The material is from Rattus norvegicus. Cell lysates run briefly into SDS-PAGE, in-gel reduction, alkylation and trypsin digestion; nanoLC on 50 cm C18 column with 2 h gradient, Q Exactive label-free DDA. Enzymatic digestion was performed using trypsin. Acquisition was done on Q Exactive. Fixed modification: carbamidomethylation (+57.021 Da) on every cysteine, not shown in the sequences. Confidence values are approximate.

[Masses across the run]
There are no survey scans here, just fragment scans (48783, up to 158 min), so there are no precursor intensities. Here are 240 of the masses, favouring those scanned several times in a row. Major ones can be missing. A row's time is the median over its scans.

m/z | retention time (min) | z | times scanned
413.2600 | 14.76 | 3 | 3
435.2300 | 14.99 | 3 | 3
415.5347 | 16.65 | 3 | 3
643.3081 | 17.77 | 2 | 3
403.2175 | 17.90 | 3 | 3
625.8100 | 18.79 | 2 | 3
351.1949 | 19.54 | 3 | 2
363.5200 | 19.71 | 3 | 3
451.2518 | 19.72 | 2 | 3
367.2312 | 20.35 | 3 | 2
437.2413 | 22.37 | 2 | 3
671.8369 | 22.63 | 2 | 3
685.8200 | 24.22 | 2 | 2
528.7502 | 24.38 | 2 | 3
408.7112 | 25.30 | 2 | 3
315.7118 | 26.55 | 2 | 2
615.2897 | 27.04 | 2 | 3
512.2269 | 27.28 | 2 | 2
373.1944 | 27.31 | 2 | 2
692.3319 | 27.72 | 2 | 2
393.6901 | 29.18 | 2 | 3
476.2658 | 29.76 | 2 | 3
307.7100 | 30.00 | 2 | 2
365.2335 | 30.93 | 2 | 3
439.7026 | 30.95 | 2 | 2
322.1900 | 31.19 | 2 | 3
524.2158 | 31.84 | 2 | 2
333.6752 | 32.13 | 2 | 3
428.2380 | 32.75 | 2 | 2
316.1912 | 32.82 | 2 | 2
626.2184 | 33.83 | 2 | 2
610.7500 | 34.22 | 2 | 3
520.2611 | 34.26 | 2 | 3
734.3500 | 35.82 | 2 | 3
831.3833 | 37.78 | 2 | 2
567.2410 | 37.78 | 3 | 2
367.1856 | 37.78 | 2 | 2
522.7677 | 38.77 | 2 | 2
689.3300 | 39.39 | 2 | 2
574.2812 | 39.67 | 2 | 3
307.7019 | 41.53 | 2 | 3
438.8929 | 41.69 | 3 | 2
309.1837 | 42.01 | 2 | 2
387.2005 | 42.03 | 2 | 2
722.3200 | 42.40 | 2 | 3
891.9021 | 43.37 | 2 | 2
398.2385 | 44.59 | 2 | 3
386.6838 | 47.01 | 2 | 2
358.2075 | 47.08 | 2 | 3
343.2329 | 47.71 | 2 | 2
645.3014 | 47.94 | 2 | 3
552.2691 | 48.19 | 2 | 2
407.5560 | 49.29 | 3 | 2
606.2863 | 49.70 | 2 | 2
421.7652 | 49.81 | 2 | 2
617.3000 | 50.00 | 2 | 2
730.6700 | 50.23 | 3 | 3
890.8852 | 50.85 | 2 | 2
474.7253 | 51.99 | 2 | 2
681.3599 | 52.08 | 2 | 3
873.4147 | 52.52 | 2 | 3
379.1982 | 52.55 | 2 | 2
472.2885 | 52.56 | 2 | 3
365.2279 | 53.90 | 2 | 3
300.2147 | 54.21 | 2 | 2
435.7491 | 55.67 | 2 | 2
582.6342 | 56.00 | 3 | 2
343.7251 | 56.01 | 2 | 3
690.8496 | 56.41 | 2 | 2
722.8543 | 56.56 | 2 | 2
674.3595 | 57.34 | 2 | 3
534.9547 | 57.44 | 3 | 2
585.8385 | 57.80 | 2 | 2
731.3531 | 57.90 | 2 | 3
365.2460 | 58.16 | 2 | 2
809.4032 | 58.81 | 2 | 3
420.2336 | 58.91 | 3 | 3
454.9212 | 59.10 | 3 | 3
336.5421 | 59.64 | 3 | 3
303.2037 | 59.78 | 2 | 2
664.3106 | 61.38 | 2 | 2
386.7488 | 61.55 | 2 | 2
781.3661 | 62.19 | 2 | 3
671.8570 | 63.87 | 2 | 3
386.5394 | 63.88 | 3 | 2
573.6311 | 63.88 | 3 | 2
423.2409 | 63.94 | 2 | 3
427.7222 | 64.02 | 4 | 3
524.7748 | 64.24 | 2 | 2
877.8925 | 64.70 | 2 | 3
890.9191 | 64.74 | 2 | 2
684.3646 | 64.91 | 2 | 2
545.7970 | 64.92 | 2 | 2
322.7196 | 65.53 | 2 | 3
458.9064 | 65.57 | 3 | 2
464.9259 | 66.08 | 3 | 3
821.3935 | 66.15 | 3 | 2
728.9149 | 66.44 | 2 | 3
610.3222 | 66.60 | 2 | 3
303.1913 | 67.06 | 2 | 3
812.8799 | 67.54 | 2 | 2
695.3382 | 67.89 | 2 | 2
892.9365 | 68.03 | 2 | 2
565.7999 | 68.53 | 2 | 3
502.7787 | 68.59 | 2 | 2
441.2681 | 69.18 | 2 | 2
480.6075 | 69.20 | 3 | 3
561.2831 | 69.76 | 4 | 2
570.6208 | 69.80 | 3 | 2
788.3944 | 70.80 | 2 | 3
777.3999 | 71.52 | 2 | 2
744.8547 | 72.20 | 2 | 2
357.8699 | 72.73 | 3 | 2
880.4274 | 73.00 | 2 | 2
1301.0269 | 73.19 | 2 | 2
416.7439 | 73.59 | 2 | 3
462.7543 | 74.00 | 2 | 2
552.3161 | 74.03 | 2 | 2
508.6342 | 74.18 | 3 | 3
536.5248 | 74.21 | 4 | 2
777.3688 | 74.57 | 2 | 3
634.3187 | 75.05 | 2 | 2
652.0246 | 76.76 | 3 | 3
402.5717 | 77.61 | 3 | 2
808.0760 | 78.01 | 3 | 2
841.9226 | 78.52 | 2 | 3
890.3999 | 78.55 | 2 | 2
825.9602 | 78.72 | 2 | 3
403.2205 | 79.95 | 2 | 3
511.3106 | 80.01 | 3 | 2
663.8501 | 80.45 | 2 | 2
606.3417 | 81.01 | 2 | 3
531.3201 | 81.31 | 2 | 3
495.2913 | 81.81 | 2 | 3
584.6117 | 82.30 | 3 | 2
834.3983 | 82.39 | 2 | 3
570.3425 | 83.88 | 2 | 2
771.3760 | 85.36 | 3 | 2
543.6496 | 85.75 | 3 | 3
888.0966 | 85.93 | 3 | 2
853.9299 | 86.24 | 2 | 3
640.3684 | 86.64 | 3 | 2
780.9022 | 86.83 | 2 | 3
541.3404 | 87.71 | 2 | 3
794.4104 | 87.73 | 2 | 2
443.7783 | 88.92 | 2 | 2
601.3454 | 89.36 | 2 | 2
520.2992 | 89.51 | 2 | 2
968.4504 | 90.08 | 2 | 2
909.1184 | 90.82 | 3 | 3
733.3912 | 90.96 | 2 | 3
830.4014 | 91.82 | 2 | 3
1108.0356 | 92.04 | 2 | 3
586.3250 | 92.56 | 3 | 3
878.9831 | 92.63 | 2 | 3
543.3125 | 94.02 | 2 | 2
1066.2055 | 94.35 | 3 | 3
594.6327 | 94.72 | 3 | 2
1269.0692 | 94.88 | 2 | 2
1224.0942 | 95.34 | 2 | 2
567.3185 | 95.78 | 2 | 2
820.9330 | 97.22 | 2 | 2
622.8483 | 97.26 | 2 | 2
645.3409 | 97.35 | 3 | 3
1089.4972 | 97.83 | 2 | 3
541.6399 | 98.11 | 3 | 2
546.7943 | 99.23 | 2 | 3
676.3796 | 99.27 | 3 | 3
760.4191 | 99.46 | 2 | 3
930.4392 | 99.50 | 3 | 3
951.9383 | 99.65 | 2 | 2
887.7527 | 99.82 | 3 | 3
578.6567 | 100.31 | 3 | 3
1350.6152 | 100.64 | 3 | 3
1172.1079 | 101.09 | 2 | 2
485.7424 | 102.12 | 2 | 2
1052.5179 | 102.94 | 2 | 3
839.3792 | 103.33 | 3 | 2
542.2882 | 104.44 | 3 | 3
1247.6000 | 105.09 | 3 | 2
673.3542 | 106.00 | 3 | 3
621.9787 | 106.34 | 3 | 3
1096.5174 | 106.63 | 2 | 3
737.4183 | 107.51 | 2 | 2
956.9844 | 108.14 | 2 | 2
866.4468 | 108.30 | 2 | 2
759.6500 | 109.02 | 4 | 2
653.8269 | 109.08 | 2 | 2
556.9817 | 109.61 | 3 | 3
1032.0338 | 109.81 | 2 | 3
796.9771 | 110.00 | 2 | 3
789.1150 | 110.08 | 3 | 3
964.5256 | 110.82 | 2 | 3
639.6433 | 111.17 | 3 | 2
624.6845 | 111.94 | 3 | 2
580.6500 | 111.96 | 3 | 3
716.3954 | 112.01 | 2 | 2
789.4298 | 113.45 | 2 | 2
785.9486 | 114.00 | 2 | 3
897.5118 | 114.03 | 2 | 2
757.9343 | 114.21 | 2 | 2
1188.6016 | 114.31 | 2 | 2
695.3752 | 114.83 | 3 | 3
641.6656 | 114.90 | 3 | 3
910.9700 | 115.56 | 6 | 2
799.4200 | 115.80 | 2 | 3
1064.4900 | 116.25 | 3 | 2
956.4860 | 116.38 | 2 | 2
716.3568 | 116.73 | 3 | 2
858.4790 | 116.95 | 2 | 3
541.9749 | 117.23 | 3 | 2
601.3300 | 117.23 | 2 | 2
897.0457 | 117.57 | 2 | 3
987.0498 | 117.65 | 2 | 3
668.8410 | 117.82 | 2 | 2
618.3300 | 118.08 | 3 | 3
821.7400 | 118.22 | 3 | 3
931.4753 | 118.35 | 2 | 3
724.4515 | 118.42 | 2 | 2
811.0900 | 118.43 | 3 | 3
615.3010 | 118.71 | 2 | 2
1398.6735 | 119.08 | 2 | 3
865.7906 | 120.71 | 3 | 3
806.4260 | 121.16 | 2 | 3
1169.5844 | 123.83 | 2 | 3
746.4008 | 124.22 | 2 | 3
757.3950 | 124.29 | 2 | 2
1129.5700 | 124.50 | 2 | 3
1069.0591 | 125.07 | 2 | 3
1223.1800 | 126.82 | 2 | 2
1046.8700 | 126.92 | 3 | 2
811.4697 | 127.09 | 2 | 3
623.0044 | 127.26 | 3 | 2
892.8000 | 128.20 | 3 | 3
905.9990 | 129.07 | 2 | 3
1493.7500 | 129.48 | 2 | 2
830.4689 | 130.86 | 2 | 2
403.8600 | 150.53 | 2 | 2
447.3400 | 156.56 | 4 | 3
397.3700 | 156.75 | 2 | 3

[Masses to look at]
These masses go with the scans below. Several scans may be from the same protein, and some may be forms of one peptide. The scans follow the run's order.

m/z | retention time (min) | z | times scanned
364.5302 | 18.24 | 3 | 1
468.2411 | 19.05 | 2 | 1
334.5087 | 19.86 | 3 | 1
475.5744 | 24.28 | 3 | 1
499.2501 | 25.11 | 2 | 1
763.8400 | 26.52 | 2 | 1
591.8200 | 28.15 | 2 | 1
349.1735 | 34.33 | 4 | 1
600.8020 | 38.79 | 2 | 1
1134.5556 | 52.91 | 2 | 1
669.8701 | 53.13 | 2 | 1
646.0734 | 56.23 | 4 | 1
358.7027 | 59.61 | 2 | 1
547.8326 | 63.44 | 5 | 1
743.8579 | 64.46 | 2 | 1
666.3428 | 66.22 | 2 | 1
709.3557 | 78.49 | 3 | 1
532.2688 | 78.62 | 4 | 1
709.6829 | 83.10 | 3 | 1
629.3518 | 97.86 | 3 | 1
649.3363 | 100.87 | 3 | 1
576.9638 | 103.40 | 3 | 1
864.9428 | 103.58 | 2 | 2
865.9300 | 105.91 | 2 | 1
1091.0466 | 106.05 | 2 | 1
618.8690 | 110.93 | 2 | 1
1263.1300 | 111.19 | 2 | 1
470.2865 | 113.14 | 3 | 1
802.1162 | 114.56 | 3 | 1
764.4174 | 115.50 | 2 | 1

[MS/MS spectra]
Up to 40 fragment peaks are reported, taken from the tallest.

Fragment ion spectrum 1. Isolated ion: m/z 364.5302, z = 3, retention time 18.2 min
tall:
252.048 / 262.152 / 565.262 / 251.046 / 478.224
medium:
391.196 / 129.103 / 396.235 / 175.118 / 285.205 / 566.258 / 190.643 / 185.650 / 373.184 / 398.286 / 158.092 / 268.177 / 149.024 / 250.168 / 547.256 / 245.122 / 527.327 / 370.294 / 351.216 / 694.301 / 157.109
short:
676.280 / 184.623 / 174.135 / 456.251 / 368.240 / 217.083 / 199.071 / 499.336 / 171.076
Rank 1: RKLESSESR 99%
Protein: Prelamin-A/C (Lmna, P48679)
Annotated peaks:
m/z 262.152: y2
m/z 565.262: y5
m/z 478.224: y4
m/z 391.196: y3
m/z 175.118: y1
m/z 285.205: b2
m/z 190.643: b3-18^2
m/z 373.184: y3-18
m/z 398.286: b3
m/z 158.092: y1-17
m/z 268.177: b2-17
m/z 547.256: y5-18
m/z 245.122: y2-17
m/z 527.327: b4
m/z 370.294: a3
m/z 694.301: y6
m/z 157.109: y1-18
m/z 676.280: y6-18
m/z 217.083: int ES
m/z 199.071: int ES-18
m/z 499.336: a4

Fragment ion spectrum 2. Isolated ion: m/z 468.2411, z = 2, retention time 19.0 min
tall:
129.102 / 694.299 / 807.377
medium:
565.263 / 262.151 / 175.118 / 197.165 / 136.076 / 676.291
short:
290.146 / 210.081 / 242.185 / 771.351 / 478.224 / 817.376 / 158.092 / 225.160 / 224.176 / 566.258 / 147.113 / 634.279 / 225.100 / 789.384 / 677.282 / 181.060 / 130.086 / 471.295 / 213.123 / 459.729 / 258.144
Relative to scan 1, the neutral mass is about 156.10 Da lighter. Recurring here: scan 1's y1, y2, y4, y5 and y6. Shifted by that mass: scan 1's b3 to 242.185 (b2 here).
Rank 1: KLESSESR 99%
Protein: Prelamin-A/C (Lmna, P48679)
Annotated peaks:
m/z 694.299: y6
m/z 807.377: y7
m/z 565.263: y5
m/z 262.151: y2
m/z 175.118: y1
m/z 676.291: y6-18
m/z 242.185: b2
m/z 478.224: y4
m/z 158.092: y1-17
m/z 225.160: b2-17
m/z 224.176: b2-18
m/z 789.384: y7-18
m/z 677.282: y6-17
m/z 459.729: precursor-17^2

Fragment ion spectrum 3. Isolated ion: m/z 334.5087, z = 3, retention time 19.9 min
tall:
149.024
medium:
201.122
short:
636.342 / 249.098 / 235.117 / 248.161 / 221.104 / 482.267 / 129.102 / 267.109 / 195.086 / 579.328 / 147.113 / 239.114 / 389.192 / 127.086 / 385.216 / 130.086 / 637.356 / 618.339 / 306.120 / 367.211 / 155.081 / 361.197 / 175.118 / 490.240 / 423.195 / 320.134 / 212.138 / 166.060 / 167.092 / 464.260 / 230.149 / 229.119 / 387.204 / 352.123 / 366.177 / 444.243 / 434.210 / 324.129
Rank 1: VEHGPPHTK 99%
Protein: Solute carrier family 12 member 7 (Slc12a7, Q5RK27)
Annotated peaks:
m/z 201.122: a2
m/z 636.342: y6
m/z 248.161: y2
m/z 482.267: y4
m/z 129.102: y1-18
m/z 579.328: y5
m/z 147.113: y1
m/z 389.192: int HGPP
m/z 385.216: y3
m/z 130.086: y1-17
m/z 618.339: y6-18
m/z 306.120: int EHG-18
m/z 367.211: y3-18
m/z 423.195: b4
m/z 464.260: y4-18
m/z 230.149: y2-18
m/z 229.119: b2
m/z 387.204: y7^2
m/z 366.177: b3
m/z 324.129: int EHG

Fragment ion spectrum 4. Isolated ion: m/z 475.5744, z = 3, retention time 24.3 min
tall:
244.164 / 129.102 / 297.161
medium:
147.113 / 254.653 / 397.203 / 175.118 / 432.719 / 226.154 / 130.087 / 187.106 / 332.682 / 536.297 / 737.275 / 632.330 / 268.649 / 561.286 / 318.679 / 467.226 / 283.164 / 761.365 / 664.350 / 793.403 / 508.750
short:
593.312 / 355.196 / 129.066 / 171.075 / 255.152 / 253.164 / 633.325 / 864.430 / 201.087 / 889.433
Rank 1: LREHGAEASTEPK 99%
Protein: EH domain binding protein 1-like 1 (Ehbp1l1, A0A8I5ZY32)
Annotated peaks:
m/z 244.164: y2
m/z 129.102: y1-18
m/z 297.161: b5^2
m/z 147.113: y1
m/z 397.203: b7^2
m/z 432.719: b8^2
m/z 226.154: y2-18
m/z 130.087: y1-17
m/z 187.106: y3^2
m/z 332.682: b6^2
m/z 536.297: b4
m/z 632.330: y6
m/z 268.649: b4^2
m/z 561.286: y5
m/z 467.226: b9-18^2
m/z 761.365: y7
m/z 664.350: b6
m/z 793.403: b7
m/z 593.312: b5
m/z 355.196: y3-18
m/z 129.066: int GA
m/z 253.164: b2-17
m/z 864.430: b8
m/z 201.087: int AE
m/z 889.433: y9

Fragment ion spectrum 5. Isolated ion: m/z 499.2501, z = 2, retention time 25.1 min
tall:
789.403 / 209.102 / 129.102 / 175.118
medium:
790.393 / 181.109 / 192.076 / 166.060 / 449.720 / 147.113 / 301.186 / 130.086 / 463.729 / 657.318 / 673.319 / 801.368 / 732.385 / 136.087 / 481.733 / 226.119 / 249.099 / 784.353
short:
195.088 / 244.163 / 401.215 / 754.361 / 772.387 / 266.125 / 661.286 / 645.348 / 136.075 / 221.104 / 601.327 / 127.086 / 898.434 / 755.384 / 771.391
Rank 1: AHGSFSHVR 99%
Protein: EH domain binding protein 1-like 1 (Ehbp1l1, A0A8I5ZY32)
Annotated peaks:
m/z 789.403: y7
m/z 209.102: b2
m/z 175.118: y1
m/z 181.109: a2
m/z 463.729: y8^2
m/z 732.385: y6
m/z 195.088: int HG
m/z 772.387: y7-17
m/z 266.125: b3
m/z 645.348: y5
m/z 771.391: y7-18

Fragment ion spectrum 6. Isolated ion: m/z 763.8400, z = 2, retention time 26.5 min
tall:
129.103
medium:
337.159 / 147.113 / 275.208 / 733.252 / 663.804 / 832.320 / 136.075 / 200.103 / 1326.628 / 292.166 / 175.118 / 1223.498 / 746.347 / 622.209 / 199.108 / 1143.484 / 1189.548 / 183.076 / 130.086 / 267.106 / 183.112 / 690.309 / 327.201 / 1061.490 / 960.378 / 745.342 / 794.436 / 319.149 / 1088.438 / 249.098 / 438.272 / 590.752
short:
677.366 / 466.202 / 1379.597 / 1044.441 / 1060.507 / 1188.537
Rank 1: AQHEDQVEQYKK plus an aluminium ion in place of three protons (+23.958 Da), site not determined 90%
Protein: Prelamin-A/C (Lmna, P48679)
Annotated peaks:
m/z 129.103: y1-18
m/z 337.159: b3
m/z 147.113: y1
m/z 275.208: y2
m/z 733.252: b6
m/z 832.320: b7
m/z 136.075: imm. Y
m/z 200.103: b2
m/z 292.166: int YK
m/z 183.076: b2-17
m/z 130.086: y1-17
m/z 1061.490: y8
m/z 794.436: y6
m/z 319.149: b3-18
m/z 438.272: y3
m/z 677.366: y5-18
m/z 466.202: b4
m/z 1044.441: y8-17

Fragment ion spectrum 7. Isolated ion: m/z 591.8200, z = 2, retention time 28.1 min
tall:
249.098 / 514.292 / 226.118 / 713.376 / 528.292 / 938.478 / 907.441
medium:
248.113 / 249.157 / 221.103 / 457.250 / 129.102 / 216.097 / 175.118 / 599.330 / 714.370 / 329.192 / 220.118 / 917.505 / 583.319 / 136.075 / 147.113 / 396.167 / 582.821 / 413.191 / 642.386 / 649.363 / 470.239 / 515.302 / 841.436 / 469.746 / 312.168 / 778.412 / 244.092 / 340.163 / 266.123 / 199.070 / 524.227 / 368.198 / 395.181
Rank 1: QHFQKPGNVK 99%
Protein: MICOS complex subunit (Apoo, M0R7V3)
Annotated peaks:
m/z 249.098: b2-17
m/z 514.292: y5
m/z 248.113: b2-18
m/z 129.102: y1-18
m/z 917.505: y8
m/z 583.319: precursor-18^2+i
m/z 147.113: y1
m/z 396.167: b3-17
m/z 582.821: precursor-18^2
m/z 413.191: b3
m/z 642.386: y6
m/z 266.123: b2
m/z 524.227: b4-17
m/z 395.181: b3-18

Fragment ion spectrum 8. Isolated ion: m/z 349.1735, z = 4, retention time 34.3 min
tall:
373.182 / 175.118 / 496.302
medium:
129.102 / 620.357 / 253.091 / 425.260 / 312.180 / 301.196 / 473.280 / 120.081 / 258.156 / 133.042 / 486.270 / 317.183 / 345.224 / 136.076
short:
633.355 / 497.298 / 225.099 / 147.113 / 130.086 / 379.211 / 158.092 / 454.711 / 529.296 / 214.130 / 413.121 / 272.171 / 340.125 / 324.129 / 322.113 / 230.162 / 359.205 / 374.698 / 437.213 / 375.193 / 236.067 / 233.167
Rank 1: RTDLCDHALHR 99%
Protein: Canopy 2 homolog (Zebrafish) (Cnpy2, A0A8I6APW9)
Annotated peaks:
m/z 373.182: b3
m/z 175.118: y1
m/z 496.302: y4
m/z 253.091: int DH
m/z 425.260: y3
m/z 312.180: y2
m/z 258.156: b2
m/z 133.042: imm. C(cam)
m/z 486.270: b4
m/z 317.183: y5^2
m/z 633.355: y5
m/z 225.099: int DH-28
m/z 158.092: y1-17
m/z 454.711: y7^2
m/z 413.121: int CDH
m/z 324.129: int DHA
m/z 230.162: a2
m/z 374.698: y6^2
m/z 437.213: int DHAL

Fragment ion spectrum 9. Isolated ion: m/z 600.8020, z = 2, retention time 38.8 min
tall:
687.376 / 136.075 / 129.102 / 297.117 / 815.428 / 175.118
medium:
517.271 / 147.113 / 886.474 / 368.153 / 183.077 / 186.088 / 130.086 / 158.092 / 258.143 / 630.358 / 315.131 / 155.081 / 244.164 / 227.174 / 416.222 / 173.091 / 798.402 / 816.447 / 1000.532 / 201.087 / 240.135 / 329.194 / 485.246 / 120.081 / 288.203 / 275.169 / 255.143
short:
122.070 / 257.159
Rank 1: EANAQGLTSGPR 99%
Protein: Formylglycine-generating enzyme (Sumf1, A6IBK9)
Annotated peaks:
m/z 687.376: y7
m/z 297.117: b3-18
m/z 815.428: y8
m/z 175.118: y1
m/z 517.271: y5
m/z 886.474: y9
m/z 368.153: b4-18
m/z 183.077: b2-18
m/z 186.088: int AN
m/z 158.092: y1-17
m/z 630.358: y6
m/z 315.131: b3
m/z 155.081: int GP
m/z 416.222: y4
m/z 173.091: a2
m/z 798.402: y8-17
m/z 1000.532: y10
m/z 201.087: b2
m/z 329.194: y3
m/z 255.143: y2-17

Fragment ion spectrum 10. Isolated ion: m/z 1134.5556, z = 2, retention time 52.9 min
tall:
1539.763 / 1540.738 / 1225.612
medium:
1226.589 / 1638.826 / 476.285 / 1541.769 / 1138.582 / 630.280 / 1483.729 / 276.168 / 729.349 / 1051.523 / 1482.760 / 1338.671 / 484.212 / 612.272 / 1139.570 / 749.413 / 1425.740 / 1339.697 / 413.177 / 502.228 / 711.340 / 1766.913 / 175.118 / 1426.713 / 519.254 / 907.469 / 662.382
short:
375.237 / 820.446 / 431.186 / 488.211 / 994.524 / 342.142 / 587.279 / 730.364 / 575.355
Rank 1: AASGSGAQVGGSISSGSSASSVTVTR 99%
Protein: Prelamin-A/C (Lmna, P48679)
Annotated peaks:
m/z 1539.763: y17
m/z 1225.612: y13
m/z 1638.826: y18
m/z 476.285: y4
m/z 1138.582: y12
m/z 630.280: b8
m/z 276.168: y2
m/z 729.349: b9
m/z 1051.523: y11
m/z 1482.760: y16
m/z 1338.671: y14
m/z 484.212: b7-18
m/z 612.272: b8-18
m/z 749.413: y7
m/z 1425.740: y15
m/z 413.177: b6-18
m/z 502.228: b7
m/z 711.340: b9-18
m/z 1766.913: y19
m/z 175.118: y1
m/z 907.469: y9
m/z 662.382: y6
m/z 375.237: y3
m/z 820.446: y8
m/z 431.186: b6
m/z 994.524: y10
m/z 575.355: y5

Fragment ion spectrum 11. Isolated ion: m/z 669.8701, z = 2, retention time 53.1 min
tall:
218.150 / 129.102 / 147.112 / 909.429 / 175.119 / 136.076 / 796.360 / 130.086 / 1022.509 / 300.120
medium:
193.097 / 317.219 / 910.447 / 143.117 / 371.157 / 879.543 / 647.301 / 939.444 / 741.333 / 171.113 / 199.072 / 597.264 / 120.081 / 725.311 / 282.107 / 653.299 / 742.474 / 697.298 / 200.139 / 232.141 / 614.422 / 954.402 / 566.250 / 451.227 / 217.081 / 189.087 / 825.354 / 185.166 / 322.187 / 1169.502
Rank 1: DTTAAHQALLVAK 99%
Protein: Solute carrier family 12 member 7 (Slc12a7, Q5RK27)
Annotated peaks:
m/z 218.150: y2
m/z 129.102: y1-18
m/z 147.112: y1
m/z 909.429: b9
m/z 796.360: b8
m/z 130.086: y1-17
m/z 1022.509: b10
m/z 300.120: b3-18
m/z 317.219: y3
m/z 143.117: int VA-28
m/z 371.157: b4-18
m/z 879.543: y8
m/z 171.113: int VA
m/z 199.072: b2-18
m/z 597.264: b6
m/z 725.311: b7
m/z 742.474: y7
m/z 200.139: y2-18
m/z 614.422: y6
m/z 217.081: b2
m/z 189.087: a2

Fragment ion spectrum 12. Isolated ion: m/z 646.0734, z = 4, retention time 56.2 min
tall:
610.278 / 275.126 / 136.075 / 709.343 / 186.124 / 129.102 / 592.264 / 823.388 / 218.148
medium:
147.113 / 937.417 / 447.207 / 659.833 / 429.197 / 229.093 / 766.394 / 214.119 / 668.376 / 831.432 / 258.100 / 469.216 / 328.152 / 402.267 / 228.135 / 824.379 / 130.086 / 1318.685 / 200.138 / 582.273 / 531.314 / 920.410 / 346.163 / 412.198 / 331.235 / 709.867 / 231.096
Rank 1: HHATYVNNLNVTEEKYHEALAK 99%
Protein: Superoxide dismutase [Mn], mitochondrial (Sod2, P07895)
Annotated peaks:
m/z 610.278: b5
m/z 275.126: b2
m/z 136.075: imm. Y
m/z 709.343: b6
m/z 186.124: int VN-28
m/z 129.102: y1-18
m/z 592.264: b5-18
m/z 823.388: b7
m/z 218.148: y2
m/z 147.113: y1
m/z 937.417: b8
m/z 447.207: b4
m/z 659.833: y11^2
m/z 429.197: b4-18
m/z 229.093: int NN
m/z 766.394: y13^2
m/z 214.119: int VN
m/z 668.376: y6
m/z 831.432: y7
m/z 469.216: b8^2
m/z 328.152: b3-18
m/z 402.267: y4
m/z 228.135: int NL
m/z 130.086: y1-17
m/z 1318.685: y11
m/z 200.138: y2-18
m/z 531.314: y5
m/z 920.410: b8-17
m/z 346.163: b3
m/z 412.198: b7^2
m/z 331.235: y3
m/z 231.096: int TE

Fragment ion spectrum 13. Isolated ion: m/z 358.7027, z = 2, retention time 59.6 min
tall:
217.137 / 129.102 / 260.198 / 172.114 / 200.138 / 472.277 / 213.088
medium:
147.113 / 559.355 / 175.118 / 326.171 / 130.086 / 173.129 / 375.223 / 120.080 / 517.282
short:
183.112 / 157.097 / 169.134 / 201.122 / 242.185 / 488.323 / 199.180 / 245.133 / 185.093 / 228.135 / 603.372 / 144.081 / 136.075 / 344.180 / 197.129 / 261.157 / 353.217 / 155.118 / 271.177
Rank 1: no reliable match

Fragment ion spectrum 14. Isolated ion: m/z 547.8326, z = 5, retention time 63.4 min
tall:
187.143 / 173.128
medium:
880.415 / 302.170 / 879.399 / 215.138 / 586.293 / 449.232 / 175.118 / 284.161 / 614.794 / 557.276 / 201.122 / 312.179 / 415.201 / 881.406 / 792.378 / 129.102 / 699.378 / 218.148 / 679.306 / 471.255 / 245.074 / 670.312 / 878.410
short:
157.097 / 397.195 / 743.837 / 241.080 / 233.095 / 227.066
Rank 1: SLTMVEDNDDEEEDGDELLHHHR 99%
Protein: Prelamin-A/C (Lmna, P48679)
Annotated peaks:
m/z 187.143: int LT-28
m/z 173.128: a2
m/z 302.170: b3
m/z 215.138: int LT
m/z 586.293: y4
m/z 449.232: y3
m/z 175.118: y1
m/z 284.161: b3-18
m/z 614.794: y10^2
m/z 557.276: y9^2
m/z 201.122: b2
m/z 312.179: y2
m/z 415.201: b4-18
m/z 699.378: y5
m/z 679.306: y11^2
m/z 471.255: y7^2
m/z 245.074: int ED
m/z 670.312: y11-18^2
m/z 743.837: y12^2
m/z 233.095: int TM
m/z 227.066: int ED-18

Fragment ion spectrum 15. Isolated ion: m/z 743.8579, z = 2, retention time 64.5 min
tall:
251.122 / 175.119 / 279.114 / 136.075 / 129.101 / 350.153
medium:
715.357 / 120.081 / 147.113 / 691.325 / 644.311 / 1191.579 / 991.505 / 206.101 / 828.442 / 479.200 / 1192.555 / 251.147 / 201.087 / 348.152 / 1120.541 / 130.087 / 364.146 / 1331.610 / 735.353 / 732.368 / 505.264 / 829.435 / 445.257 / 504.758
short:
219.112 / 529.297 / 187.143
Rank 1: MFAEYLASENRR 99%
Protein: Coatomer subunit epsilon (Cope, A6KA59)
Annotated peaks:
m/z 251.122: a2
m/z 175.119: y1
m/z 279.114: b2
m/z 136.075: imm. Y
m/z 350.153: b3
m/z 715.357: y6-17
m/z 120.081: imm. F
m/z 644.311: y5-17
m/z 1191.579: y10-17
m/z 991.505: y8-17
m/z 828.442: y7-17
m/z 479.200: b4
m/z 201.087: int AE
m/z 348.152: int FAE
m/z 1120.541: y9-17
m/z 364.146: int AEY
m/z 735.353: precursor-17^2
m/z 732.368: y6
m/z 505.264: y8^2+i
m/z 445.257: y3
m/z 504.758: y8^2
m/z 219.112: int FA

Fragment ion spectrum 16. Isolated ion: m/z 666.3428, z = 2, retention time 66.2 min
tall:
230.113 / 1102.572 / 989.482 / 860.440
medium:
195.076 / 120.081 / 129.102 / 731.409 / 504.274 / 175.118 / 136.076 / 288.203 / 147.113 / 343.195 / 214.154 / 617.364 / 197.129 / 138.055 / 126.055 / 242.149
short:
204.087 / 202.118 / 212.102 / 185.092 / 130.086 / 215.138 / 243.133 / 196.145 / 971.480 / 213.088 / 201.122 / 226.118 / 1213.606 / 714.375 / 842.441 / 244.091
Rank 1: TQLEENISELR 99%
Protein: MICOS complex subunit (Apoo, M0R7V3)
Annotated peaks:
m/z 230.113: b2
m/z 1102.572: y9
m/z 989.482: y8
m/z 860.440: y7
m/z 731.409: y6
m/z 504.274: y4
m/z 175.118: y1
m/z 288.203: y2
m/z 343.195: b3
m/z 214.154: int QL-28
m/z 617.364: y5
m/z 242.149: int QL
m/z 202.118: a2
m/z 212.102: b2-18
m/z 215.138: int LE-28
m/z 243.133: int LE
m/z 971.480: y8-18
m/z 213.088: b2-17
m/z 201.122: int IS
m/z 1213.606: y10-17
m/z 714.375: y6-17
m/z 842.441: y7-18
m/z 244.091: int EN

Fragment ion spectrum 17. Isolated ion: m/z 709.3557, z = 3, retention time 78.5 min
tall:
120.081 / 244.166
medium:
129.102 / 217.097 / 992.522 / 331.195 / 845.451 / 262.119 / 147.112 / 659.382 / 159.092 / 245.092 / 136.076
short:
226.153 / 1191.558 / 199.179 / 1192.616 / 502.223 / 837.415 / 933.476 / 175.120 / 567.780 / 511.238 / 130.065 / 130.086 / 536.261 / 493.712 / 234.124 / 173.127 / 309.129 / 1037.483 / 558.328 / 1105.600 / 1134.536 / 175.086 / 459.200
Rank 1: FNGGGHINHSIFWTNLSPK 99%
Protein: Superoxide dismutase [Mn], mitochondrial (Sod2, P07895)
Annotated peaks:
m/z 120.081: imm. F
m/z 244.166: y2
m/z 129.102: y1-18
m/z 992.522: y8
m/z 331.195: y3
m/z 845.451: y7
m/z 262.119: b2
m/z 147.112: y1
m/z 659.382: y6
m/z 159.092: imm. W
m/z 245.092: b2-17
m/z 1192.616: y10
m/z 502.223: b10-18^2
m/z 567.780: b11^2
m/z 511.238: b10^2
m/z 130.086: y1-17
m/z 234.124: a2
m/z 309.129: int GGGH
m/z 558.328: y5
m/z 1105.600: y9
m/z 1134.536: b11
m/z 459.200: b9-17^2

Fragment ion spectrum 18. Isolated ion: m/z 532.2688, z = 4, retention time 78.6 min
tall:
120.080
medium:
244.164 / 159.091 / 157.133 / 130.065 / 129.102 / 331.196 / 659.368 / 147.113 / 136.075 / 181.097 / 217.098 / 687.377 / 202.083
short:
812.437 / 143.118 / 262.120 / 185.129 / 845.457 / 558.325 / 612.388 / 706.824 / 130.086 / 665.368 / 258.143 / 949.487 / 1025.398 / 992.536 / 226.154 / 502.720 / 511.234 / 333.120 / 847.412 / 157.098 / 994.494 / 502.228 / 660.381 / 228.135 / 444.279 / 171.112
The same neutral mass as scan 17, in a different charge state and at about the same time. Shared peaks include scan 17's b10^2, y1, y2, y3, y5, y6, y7 and y8.
Rank 1: FNGGGHINHSIFWTNLSPK 99%
Protein: Superoxide dismutase [Mn], mitochondrial (Sod2, P07895)
Annotated peaks:
m/z 120.080: imm. F
m/z 244.164: y2
m/z 159.091: imm. W
m/z 129.102: y1-18
m/z 331.196: y3
m/z 659.368: y6
m/z 147.113: y1
m/z 262.120: b2
m/z 845.457: y7
m/z 558.325: y5
m/z 130.086: y1-17
m/z 992.536: y8
m/z 226.154: y2-18
m/z 502.720: b10-17^2
m/z 511.234: b10^2
m/z 157.098: y3-18^2
m/z 502.228: b10-18^2
m/z 228.135: int IN
m/z 444.279: y4

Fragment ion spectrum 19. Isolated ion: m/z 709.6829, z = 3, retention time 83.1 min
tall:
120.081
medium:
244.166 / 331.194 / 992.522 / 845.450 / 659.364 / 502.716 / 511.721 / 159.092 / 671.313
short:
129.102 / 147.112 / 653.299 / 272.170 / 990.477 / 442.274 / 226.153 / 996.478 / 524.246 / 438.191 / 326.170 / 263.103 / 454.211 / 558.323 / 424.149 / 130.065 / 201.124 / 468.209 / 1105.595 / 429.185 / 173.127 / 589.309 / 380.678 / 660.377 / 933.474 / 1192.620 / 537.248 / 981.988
Compared with scan 18, this peptide measures about 0.98 Da heavier. Shared peaks include that scan's y1, y2, y3, y5, y6, y7 and y8. Shifted by that mass, divided by the ion's charge: scan 18's b2 to 263.103, b10^2 to 511.721.
Rank 1: FN[Deamidated]GGGHINHSIFWTNLSPK 95%
Protein: Superoxide dismutase [Mn], mitochondrial (Sod2, P07895)
Annotated peaks:
m/z 120.081: imm. F
m/z 244.166: y2
m/z 331.194: y3
m/z 992.522: y8
m/z 845.450: y7
m/z 659.364: y6
m/z 502.716: b10-18^2
m/z 511.721: b10^2
m/z 159.092: imm. W
m/z 129.102: y1-18
m/z 147.112: y1
m/z 990.477: y18^2
m/z 226.153: y2-18
m/z 263.103: b2
m/z 558.323: y5
m/z 201.124: int SI
m/z 468.209: b9^2
m/z 1105.595: y9
m/z 173.127: int SI-28
m/z 1192.620: y10
m/z 981.988: y18-17^2

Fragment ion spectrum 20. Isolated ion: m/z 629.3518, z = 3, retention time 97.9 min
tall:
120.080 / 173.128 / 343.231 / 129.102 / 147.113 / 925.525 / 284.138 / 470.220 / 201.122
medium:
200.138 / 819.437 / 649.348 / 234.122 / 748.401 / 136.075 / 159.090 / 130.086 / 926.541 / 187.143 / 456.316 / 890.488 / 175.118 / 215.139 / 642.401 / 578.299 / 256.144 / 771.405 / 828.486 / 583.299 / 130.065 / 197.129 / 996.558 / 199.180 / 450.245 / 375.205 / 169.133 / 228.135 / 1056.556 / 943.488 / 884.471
Rank 1: AQIHQAVAAAPWWLPVK 99%
Protein: Formylglycine-generating enzyme (Sumf1, A6IBK9)
Annotated peaks:
m/z 343.231: y3
m/z 129.102: y1-18
m/z 147.113: y1
m/z 925.525: y7
m/z 470.220: int PWW
m/z 819.437: b8
m/z 649.348: b6
m/z 748.401: b7
m/z 159.090: imm. W
m/z 130.086: y1-17
m/z 456.316: y4
m/z 890.488: b9
m/z 642.401: y5
m/z 578.299: b5
m/z 828.486: y6
m/z 583.299: int PWWL
m/z 996.558: y8
m/z 450.245: b4

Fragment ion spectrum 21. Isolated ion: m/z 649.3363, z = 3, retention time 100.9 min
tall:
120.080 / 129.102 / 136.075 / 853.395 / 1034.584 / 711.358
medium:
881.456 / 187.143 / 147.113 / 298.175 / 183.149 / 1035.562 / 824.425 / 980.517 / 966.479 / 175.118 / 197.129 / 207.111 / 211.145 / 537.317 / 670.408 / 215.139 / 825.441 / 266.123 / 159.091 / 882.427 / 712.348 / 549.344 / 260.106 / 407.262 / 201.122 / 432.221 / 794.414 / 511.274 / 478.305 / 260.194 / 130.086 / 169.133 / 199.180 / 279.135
Rank 1: GAMLTHQNIVSNMAAFLK 99%
Protein: Long-chain-fatty-acid--CoA ligase 5 (Acsl5, O88813)
Annotated peaks:
m/z 120.080: imm. F
m/z 129.102: y1-18
m/z 853.395: b8
m/z 881.456: y8
m/z 147.113: y1
m/z 980.517: y9
m/z 966.479: b9
m/z 549.344: y5
m/z 260.106: b3
m/z 407.262: y3
m/z 432.221: y8-18^2
m/z 794.414: y7
m/z 478.305: y4
m/z 260.194: y2
m/z 130.086: y1-17

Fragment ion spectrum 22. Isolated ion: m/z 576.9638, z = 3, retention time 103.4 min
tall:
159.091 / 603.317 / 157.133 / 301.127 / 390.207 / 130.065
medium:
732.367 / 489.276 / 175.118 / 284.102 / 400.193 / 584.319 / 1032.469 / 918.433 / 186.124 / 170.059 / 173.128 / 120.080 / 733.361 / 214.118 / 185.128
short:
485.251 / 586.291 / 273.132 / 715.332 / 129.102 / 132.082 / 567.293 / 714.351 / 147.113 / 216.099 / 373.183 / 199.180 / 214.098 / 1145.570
Rank 1: AIWNVINWENVSQR 99%
Protein: Superoxide dismutase [Mn], mitochondrial (Sod2, P07895)
Annotated peaks:
m/z 159.091: imm. W
m/z 603.317: y5
m/z 157.133: a2
m/z 301.127: int WN
m/z 390.207: y3
m/z 732.367: y6
m/z 489.276: y4
m/z 175.118: y1
m/z 400.193: int WNV
m/z 584.319: b5
m/z 1032.469: y8
m/z 918.433: y7
m/z 186.124: int NV-28
m/z 214.118: int NV
m/z 185.128: b2
m/z 485.251: b4
m/z 586.291: y5-17
m/z 273.132: int WN-28
m/z 715.332: y6-17
m/z 567.293: b5-17
m/z 714.351: y6-18
m/z 373.183: y3-17
m/z 1145.570: y9

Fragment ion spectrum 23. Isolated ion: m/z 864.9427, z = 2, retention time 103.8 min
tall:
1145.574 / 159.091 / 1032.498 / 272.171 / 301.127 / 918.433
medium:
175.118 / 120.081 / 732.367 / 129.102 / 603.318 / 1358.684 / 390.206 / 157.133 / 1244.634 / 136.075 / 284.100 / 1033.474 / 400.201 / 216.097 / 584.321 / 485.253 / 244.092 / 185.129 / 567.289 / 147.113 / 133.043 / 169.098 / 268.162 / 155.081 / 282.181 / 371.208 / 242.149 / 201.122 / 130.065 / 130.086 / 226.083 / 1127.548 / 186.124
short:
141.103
Same neutral mass as scan 22, at another charge and at about the same time. Shared peaks include scan 22's b4, b5, y1, y3, y5, y6, y7 and y9.
Rank 1: AIWNVINWENVSQR 99%
Protein: Superoxide dismutase [Mn], mitochondrial (Sod2, P07895)
Annotated peaks:
m/z 1145.574: y9
m/z 159.091: imm. W
m/z 1032.498: y8
m/z 918.433: y7
m/z 175.118: y1
m/z 732.367: y6
m/z 603.318: y5
m/z 1358.684: y11
m/z 390.206: y3
m/z 157.133: a2
m/z 1244.634: y10
m/z 400.201: int WNV
m/z 216.097: int SQ
m/z 584.321: b5
m/z 485.253: b4
m/z 244.092: int EN
m/z 185.129: b2
m/z 567.289: b5-17
m/z 371.208: b3
m/z 226.083: int EN-18
m/z 1127.548: y9-18

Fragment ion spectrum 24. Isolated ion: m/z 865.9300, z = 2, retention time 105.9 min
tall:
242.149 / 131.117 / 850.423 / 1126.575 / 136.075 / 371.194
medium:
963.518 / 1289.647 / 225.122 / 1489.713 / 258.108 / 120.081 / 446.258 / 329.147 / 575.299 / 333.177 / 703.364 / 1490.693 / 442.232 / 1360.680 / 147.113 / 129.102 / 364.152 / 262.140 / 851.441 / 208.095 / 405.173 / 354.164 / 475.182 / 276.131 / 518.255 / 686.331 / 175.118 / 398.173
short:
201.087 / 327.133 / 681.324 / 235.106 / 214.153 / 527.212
Rank 1: LQEAYYIFQELADK 99%
Protein: Coatomer subunit epsilon (Cope, A6KA59)
Annotated peaks:
m/z 242.149: b2
m/z 850.423: y7
m/z 1126.575: y9
m/z 136.075: imm. Y
m/z 371.194: b3
m/z 963.518: y8
m/z 1289.647: y10
m/z 225.122: b2-17
m/z 1489.713: y12
m/z 258.108: int QE
m/z 120.081: imm. F
m/z 446.258: y4
m/z 329.147: int QEA
m/z 575.299: y5
m/z 333.177: y3
m/z 703.364: y6
m/z 442.232: b4
m/z 1360.680: y11
m/z 147.113: y1
m/z 129.102: y1-18
m/z 364.152: int EAY
m/z 262.140: y2
m/z 405.173: int FQE
m/z 354.164: b3-17
m/z 686.331: y6-17
m/z 398.173: int AYY
m/z 201.087: int EA
m/z 327.133: int YY
m/z 235.106: int AY
m/z 214.153: a2
m/z 527.212: int EAYY

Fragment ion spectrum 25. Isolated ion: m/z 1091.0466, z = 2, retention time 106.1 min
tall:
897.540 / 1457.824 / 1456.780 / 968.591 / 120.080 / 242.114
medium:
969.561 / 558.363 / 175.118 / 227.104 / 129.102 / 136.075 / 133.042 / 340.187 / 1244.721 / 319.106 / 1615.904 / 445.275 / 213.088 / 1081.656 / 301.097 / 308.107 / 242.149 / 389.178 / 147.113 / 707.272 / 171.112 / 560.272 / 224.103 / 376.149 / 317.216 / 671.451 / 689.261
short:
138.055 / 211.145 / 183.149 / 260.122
Rank 1: ASTFCGTPDYIAPEILQGLK 99%
Protein: Protein kinase C delta type (Prkcd, P09215)
Annotated peaks:
m/z 897.540: y8
m/z 1456.780: y13
m/z 968.591: y9
m/z 120.080: imm. F
m/z 242.114: b3-18
m/z 558.363: y5
m/z 227.104: int PE
m/z 129.102: y1-18
m/z 136.075: imm. Y
m/z 133.042: imm. C(cam)
m/z 340.187: int PEI
m/z 1244.721: y11
m/z 319.106: int CGT
m/z 445.275: y4
m/z 213.088: int PD
m/z 1081.656: y10
m/z 301.097: int CGT-18
m/z 308.107: int FC
m/z 242.149: int LQ
m/z 389.178: b4-18
m/z 147.113: y1
m/z 707.272: b7-18
m/z 171.112: int GL
m/z 560.272: int PDYIA
m/z 376.149: int PDY
m/z 317.216: y3
m/z 671.451: y6
m/z 260.122: b3

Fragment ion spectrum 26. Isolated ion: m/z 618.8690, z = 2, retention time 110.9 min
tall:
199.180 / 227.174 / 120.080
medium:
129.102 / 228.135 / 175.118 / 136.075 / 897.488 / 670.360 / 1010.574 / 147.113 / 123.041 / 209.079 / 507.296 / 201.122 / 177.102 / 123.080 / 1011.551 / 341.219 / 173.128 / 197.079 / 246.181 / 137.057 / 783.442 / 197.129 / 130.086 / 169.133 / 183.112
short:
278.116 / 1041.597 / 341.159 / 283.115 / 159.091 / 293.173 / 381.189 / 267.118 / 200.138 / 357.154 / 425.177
Rank 1: LLLNLYNFVK 99%
Protein: Nucleolar protein 11 (Nol11, A0A0G2K1A9)
Annotated peaks:
m/z 199.180: a2
m/z 227.174: b2
m/z 120.080: imm. F
m/z 129.102: y1-18
m/z 228.135: int LN
m/z 136.075: imm. Y
m/z 897.488: y7
m/z 670.360: y5
m/z 1010.574: y8
m/z 147.113: y1
m/z 507.296: y4
m/z 341.219: int LLN
m/z 246.181: y2
m/z 783.442: y6
m/z 130.086: y1-17
m/z 278.116: int YN
m/z 200.138: int LN-28

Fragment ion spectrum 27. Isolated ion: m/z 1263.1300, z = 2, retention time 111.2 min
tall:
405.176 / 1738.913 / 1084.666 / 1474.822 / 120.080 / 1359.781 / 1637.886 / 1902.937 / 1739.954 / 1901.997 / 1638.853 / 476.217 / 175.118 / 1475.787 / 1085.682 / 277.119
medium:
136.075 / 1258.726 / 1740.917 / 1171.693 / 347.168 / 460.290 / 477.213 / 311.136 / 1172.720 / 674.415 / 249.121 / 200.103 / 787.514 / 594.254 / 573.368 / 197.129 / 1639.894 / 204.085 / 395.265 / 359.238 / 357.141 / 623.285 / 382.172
Rank 1: unidentified

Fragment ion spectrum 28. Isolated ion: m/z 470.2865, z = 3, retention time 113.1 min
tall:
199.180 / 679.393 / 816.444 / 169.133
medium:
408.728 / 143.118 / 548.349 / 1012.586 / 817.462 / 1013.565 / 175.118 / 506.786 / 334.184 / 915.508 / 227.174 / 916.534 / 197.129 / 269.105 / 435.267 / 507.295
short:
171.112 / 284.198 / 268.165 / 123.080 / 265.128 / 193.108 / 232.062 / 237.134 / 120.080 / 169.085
Rank 1: LIGLPVHMLFLR 99%
Protein: Uncharacterized protein C6orf136 homolog (Q6MG12)
Annotated peaks:
m/z 199.180: a2
m/z 679.393: y5
m/z 816.444: y6
m/z 408.728: y6^2
m/z 143.118: int IG-28
m/z 548.349: y4
m/z 1012.586: y8
m/z 175.118: y1
m/z 506.786: y8^2
m/z 334.184: int PVH
m/z 915.508: y7
m/z 227.174: b2
m/z 269.105: int HM
m/z 435.267: y3
m/z 171.112: int IG
m/z 284.198: b3
m/z 268.165: int GLP
m/z 237.134: int VH
m/z 120.080: imm. F

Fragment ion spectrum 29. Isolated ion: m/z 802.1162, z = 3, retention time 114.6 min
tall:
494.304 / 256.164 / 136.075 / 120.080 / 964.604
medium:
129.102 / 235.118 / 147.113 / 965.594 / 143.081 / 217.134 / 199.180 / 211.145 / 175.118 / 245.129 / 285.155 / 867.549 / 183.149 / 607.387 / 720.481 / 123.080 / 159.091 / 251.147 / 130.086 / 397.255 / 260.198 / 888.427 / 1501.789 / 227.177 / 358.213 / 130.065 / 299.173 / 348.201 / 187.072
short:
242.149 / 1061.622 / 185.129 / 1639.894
Rank 1: AALLNAVLHSAYSEPFLLPHLK 99%
Protein: Nucleolar protein 11 (Nol11, A0ABK0LBS1)
Annotated peaks:
m/z 494.304: y4
m/z 256.164: b3
m/z 136.075: imm. Y
m/z 120.080: imm. F
m/z 964.604: y8
m/z 129.102: y1-18
m/z 235.118: int PH
m/z 147.113: y1
m/z 143.081: b2
m/z 217.134: int PF-28
m/z 199.180: int LL-28
m/z 211.145: int LP
m/z 245.129: int PF
m/z 285.155: int NAV
m/z 867.549: y7
m/z 183.149: int LP-28
m/z 607.387: y5
m/z 720.481: y6
m/z 130.086: y1-17
m/z 397.255: y3
m/z 260.198: y2
m/z 1501.789: y13
m/z 227.177: int LL
m/z 358.213: int PFL
m/z 299.173: int LNA
m/z 348.201: int LPH
m/z 1061.622: b11
m/z 185.129: int AL

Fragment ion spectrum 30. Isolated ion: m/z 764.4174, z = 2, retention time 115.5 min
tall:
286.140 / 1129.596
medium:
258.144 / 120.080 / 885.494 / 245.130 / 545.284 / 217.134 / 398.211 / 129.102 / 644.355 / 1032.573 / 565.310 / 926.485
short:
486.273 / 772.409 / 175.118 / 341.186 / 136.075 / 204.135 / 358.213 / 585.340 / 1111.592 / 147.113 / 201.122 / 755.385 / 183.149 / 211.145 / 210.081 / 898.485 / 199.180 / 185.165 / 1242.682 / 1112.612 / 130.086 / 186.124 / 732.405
Rank 1: DGIIPFLQVFGHGK 99%
Protein: Solute carrier family 12 member 7 (Slc12a7, Q5RK27)
Annotated peaks:
m/z 286.140: b3
m/z 1129.596: y10
m/z 258.144: a3
m/z 120.080: imm. F
m/z 885.494: y8
m/z 245.130: int PF
m/z 545.284: y5
m/z 217.134: int PF-28
m/z 398.211: y4
m/z 129.102: y1-18
m/z 644.355: y6
m/z 1032.573: y9
m/z 565.310: y10^2
m/z 486.273: int PFLQ
m/z 772.409: y7
m/z 204.135: y2
m/z 358.213: int IPF
m/z 585.340: int PFLQV
m/z 147.113: y1
m/z 755.385: y7-17
m/z 183.149: int IP-28
m/z 211.145: int IP
m/z 1242.682: y11
m/z 1112.612: b10-18
m/z 130.086: y1-17
m/z 186.124: y2-18
m/z 732.405: int PFLQVF

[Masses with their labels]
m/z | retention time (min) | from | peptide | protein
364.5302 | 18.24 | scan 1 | RKLESSESR | Lmna
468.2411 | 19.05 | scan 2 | KLESSESR | Lmna
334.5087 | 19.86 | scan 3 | VEHGPPHTK | Slc12a7
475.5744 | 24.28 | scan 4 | LREHGAEASTEPK | Ehbp1l1
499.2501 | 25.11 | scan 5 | AHGSFSHVR | Ehbp1l1
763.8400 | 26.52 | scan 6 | AQHEDQVEQYKK + an aluminium ion in place of three protons (+23.958 Da) (site open) | Lmna
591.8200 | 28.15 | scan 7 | QHFQKPGNVK | Apoo
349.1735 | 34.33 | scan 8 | RTDLCDHALHR | Cnpy2
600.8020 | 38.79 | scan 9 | EANAQGLTSGPR | Sumf1
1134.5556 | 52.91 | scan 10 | AASGSGAQVGGSISSGSSASSVTVTR | Lmna
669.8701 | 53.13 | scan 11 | DTTAAHQALLVAK | Slc12a7
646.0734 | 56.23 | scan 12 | HHATYVNNLNVTEEKYHEALAK | Sod2
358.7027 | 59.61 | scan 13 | unknown | -
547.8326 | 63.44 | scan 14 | SLTMVEDNDDEEEDGDELLHHHR | Lmna
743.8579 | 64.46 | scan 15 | MFAEYLASENRR | Cope
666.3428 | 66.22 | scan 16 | TQLEENISELR | Apoo
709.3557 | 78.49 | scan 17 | FNGGGHINHSIFWTNLSPK | Sod2
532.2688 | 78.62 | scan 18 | FNGGGHINHSIFWTNLSPK | Sod2
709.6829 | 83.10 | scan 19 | FN[Deamidated]GGGHINHSIFWTNLSPK | Sod2
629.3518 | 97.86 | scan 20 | AQIHQAVAAAPWWLPVK | Sumf1
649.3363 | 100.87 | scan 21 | GAMLTHQNIVSNMAAFLK | Acsl5
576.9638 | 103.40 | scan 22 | AIWNVINWENVSQR | Sod2
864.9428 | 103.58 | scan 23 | AIWNVINWENVSQR | Sod2
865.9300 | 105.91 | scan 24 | LQEAYYIFQELADK | Cope
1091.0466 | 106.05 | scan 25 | ASTFCGTPDYIAPEILQGLK | Prkcd
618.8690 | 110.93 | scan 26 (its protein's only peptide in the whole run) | LLLNLYNFVK | Nol11 (rests on one peptide)
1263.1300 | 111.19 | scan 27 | unknown | -
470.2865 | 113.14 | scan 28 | LIGLPVHMLFLR | Uncharacterized protein C6orf136 homolog (Q6MG12)
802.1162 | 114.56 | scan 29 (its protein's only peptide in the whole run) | AALLNAVLHSAYSEPFLLPHLK | Nol11 (rests on one peptide)
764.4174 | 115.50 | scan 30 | DGIIPFLQVFGHGK | Slc12a7

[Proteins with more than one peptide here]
- Scans 1, 2, 6, 10 and 14: 5 peptides of Prelamin-A/C (Lmna, P48679). These scans cover residues 250-261, 419-427, 546-568 and 600-625 of its 665 residues.
- Scans 3, 11 and 30: 3 peptides of Solute carrier family 12 member 7 (Slc12a7, Q5RK27). These scans cover residues 536-549, 680-688 and 817-829 of its 1083 residues.
- Scans 4 and 5: 2 peptides of EH domain binding protein 1-like 1 (Ehbp1l1, A0A8I5ZY32). These scans cover residues 1348-1360 and 1452-1460 of its 1711 residues.
- Scans 7 and 16: 2 peptides of MICOS complex subunit (Apoo, M0R7V3). These scans cover residues 58-68 and 183-192 of its 198 residues.
- Scans 9 and 20: 2 peptides of Formylglycine-generating enzyme (Sumf1, A6IBK9). These scans cover residues 71-82 and 166-182 of its 372 residues.
- Scans 12, 17, 18, 19, 22 and 23: 3 peptides of Superoxide dismutase [Mn], mitochondrial (Sod2, P07895). These scans cover residues 54-75, 90-108 and 203-216 of its 222 residues.
- Scans 15 and 24: 2 peptides of Coatomer subunit epsilon (Cope, A6KA59). These scans cover residues 86-97 and 198-211 of its 340 residues.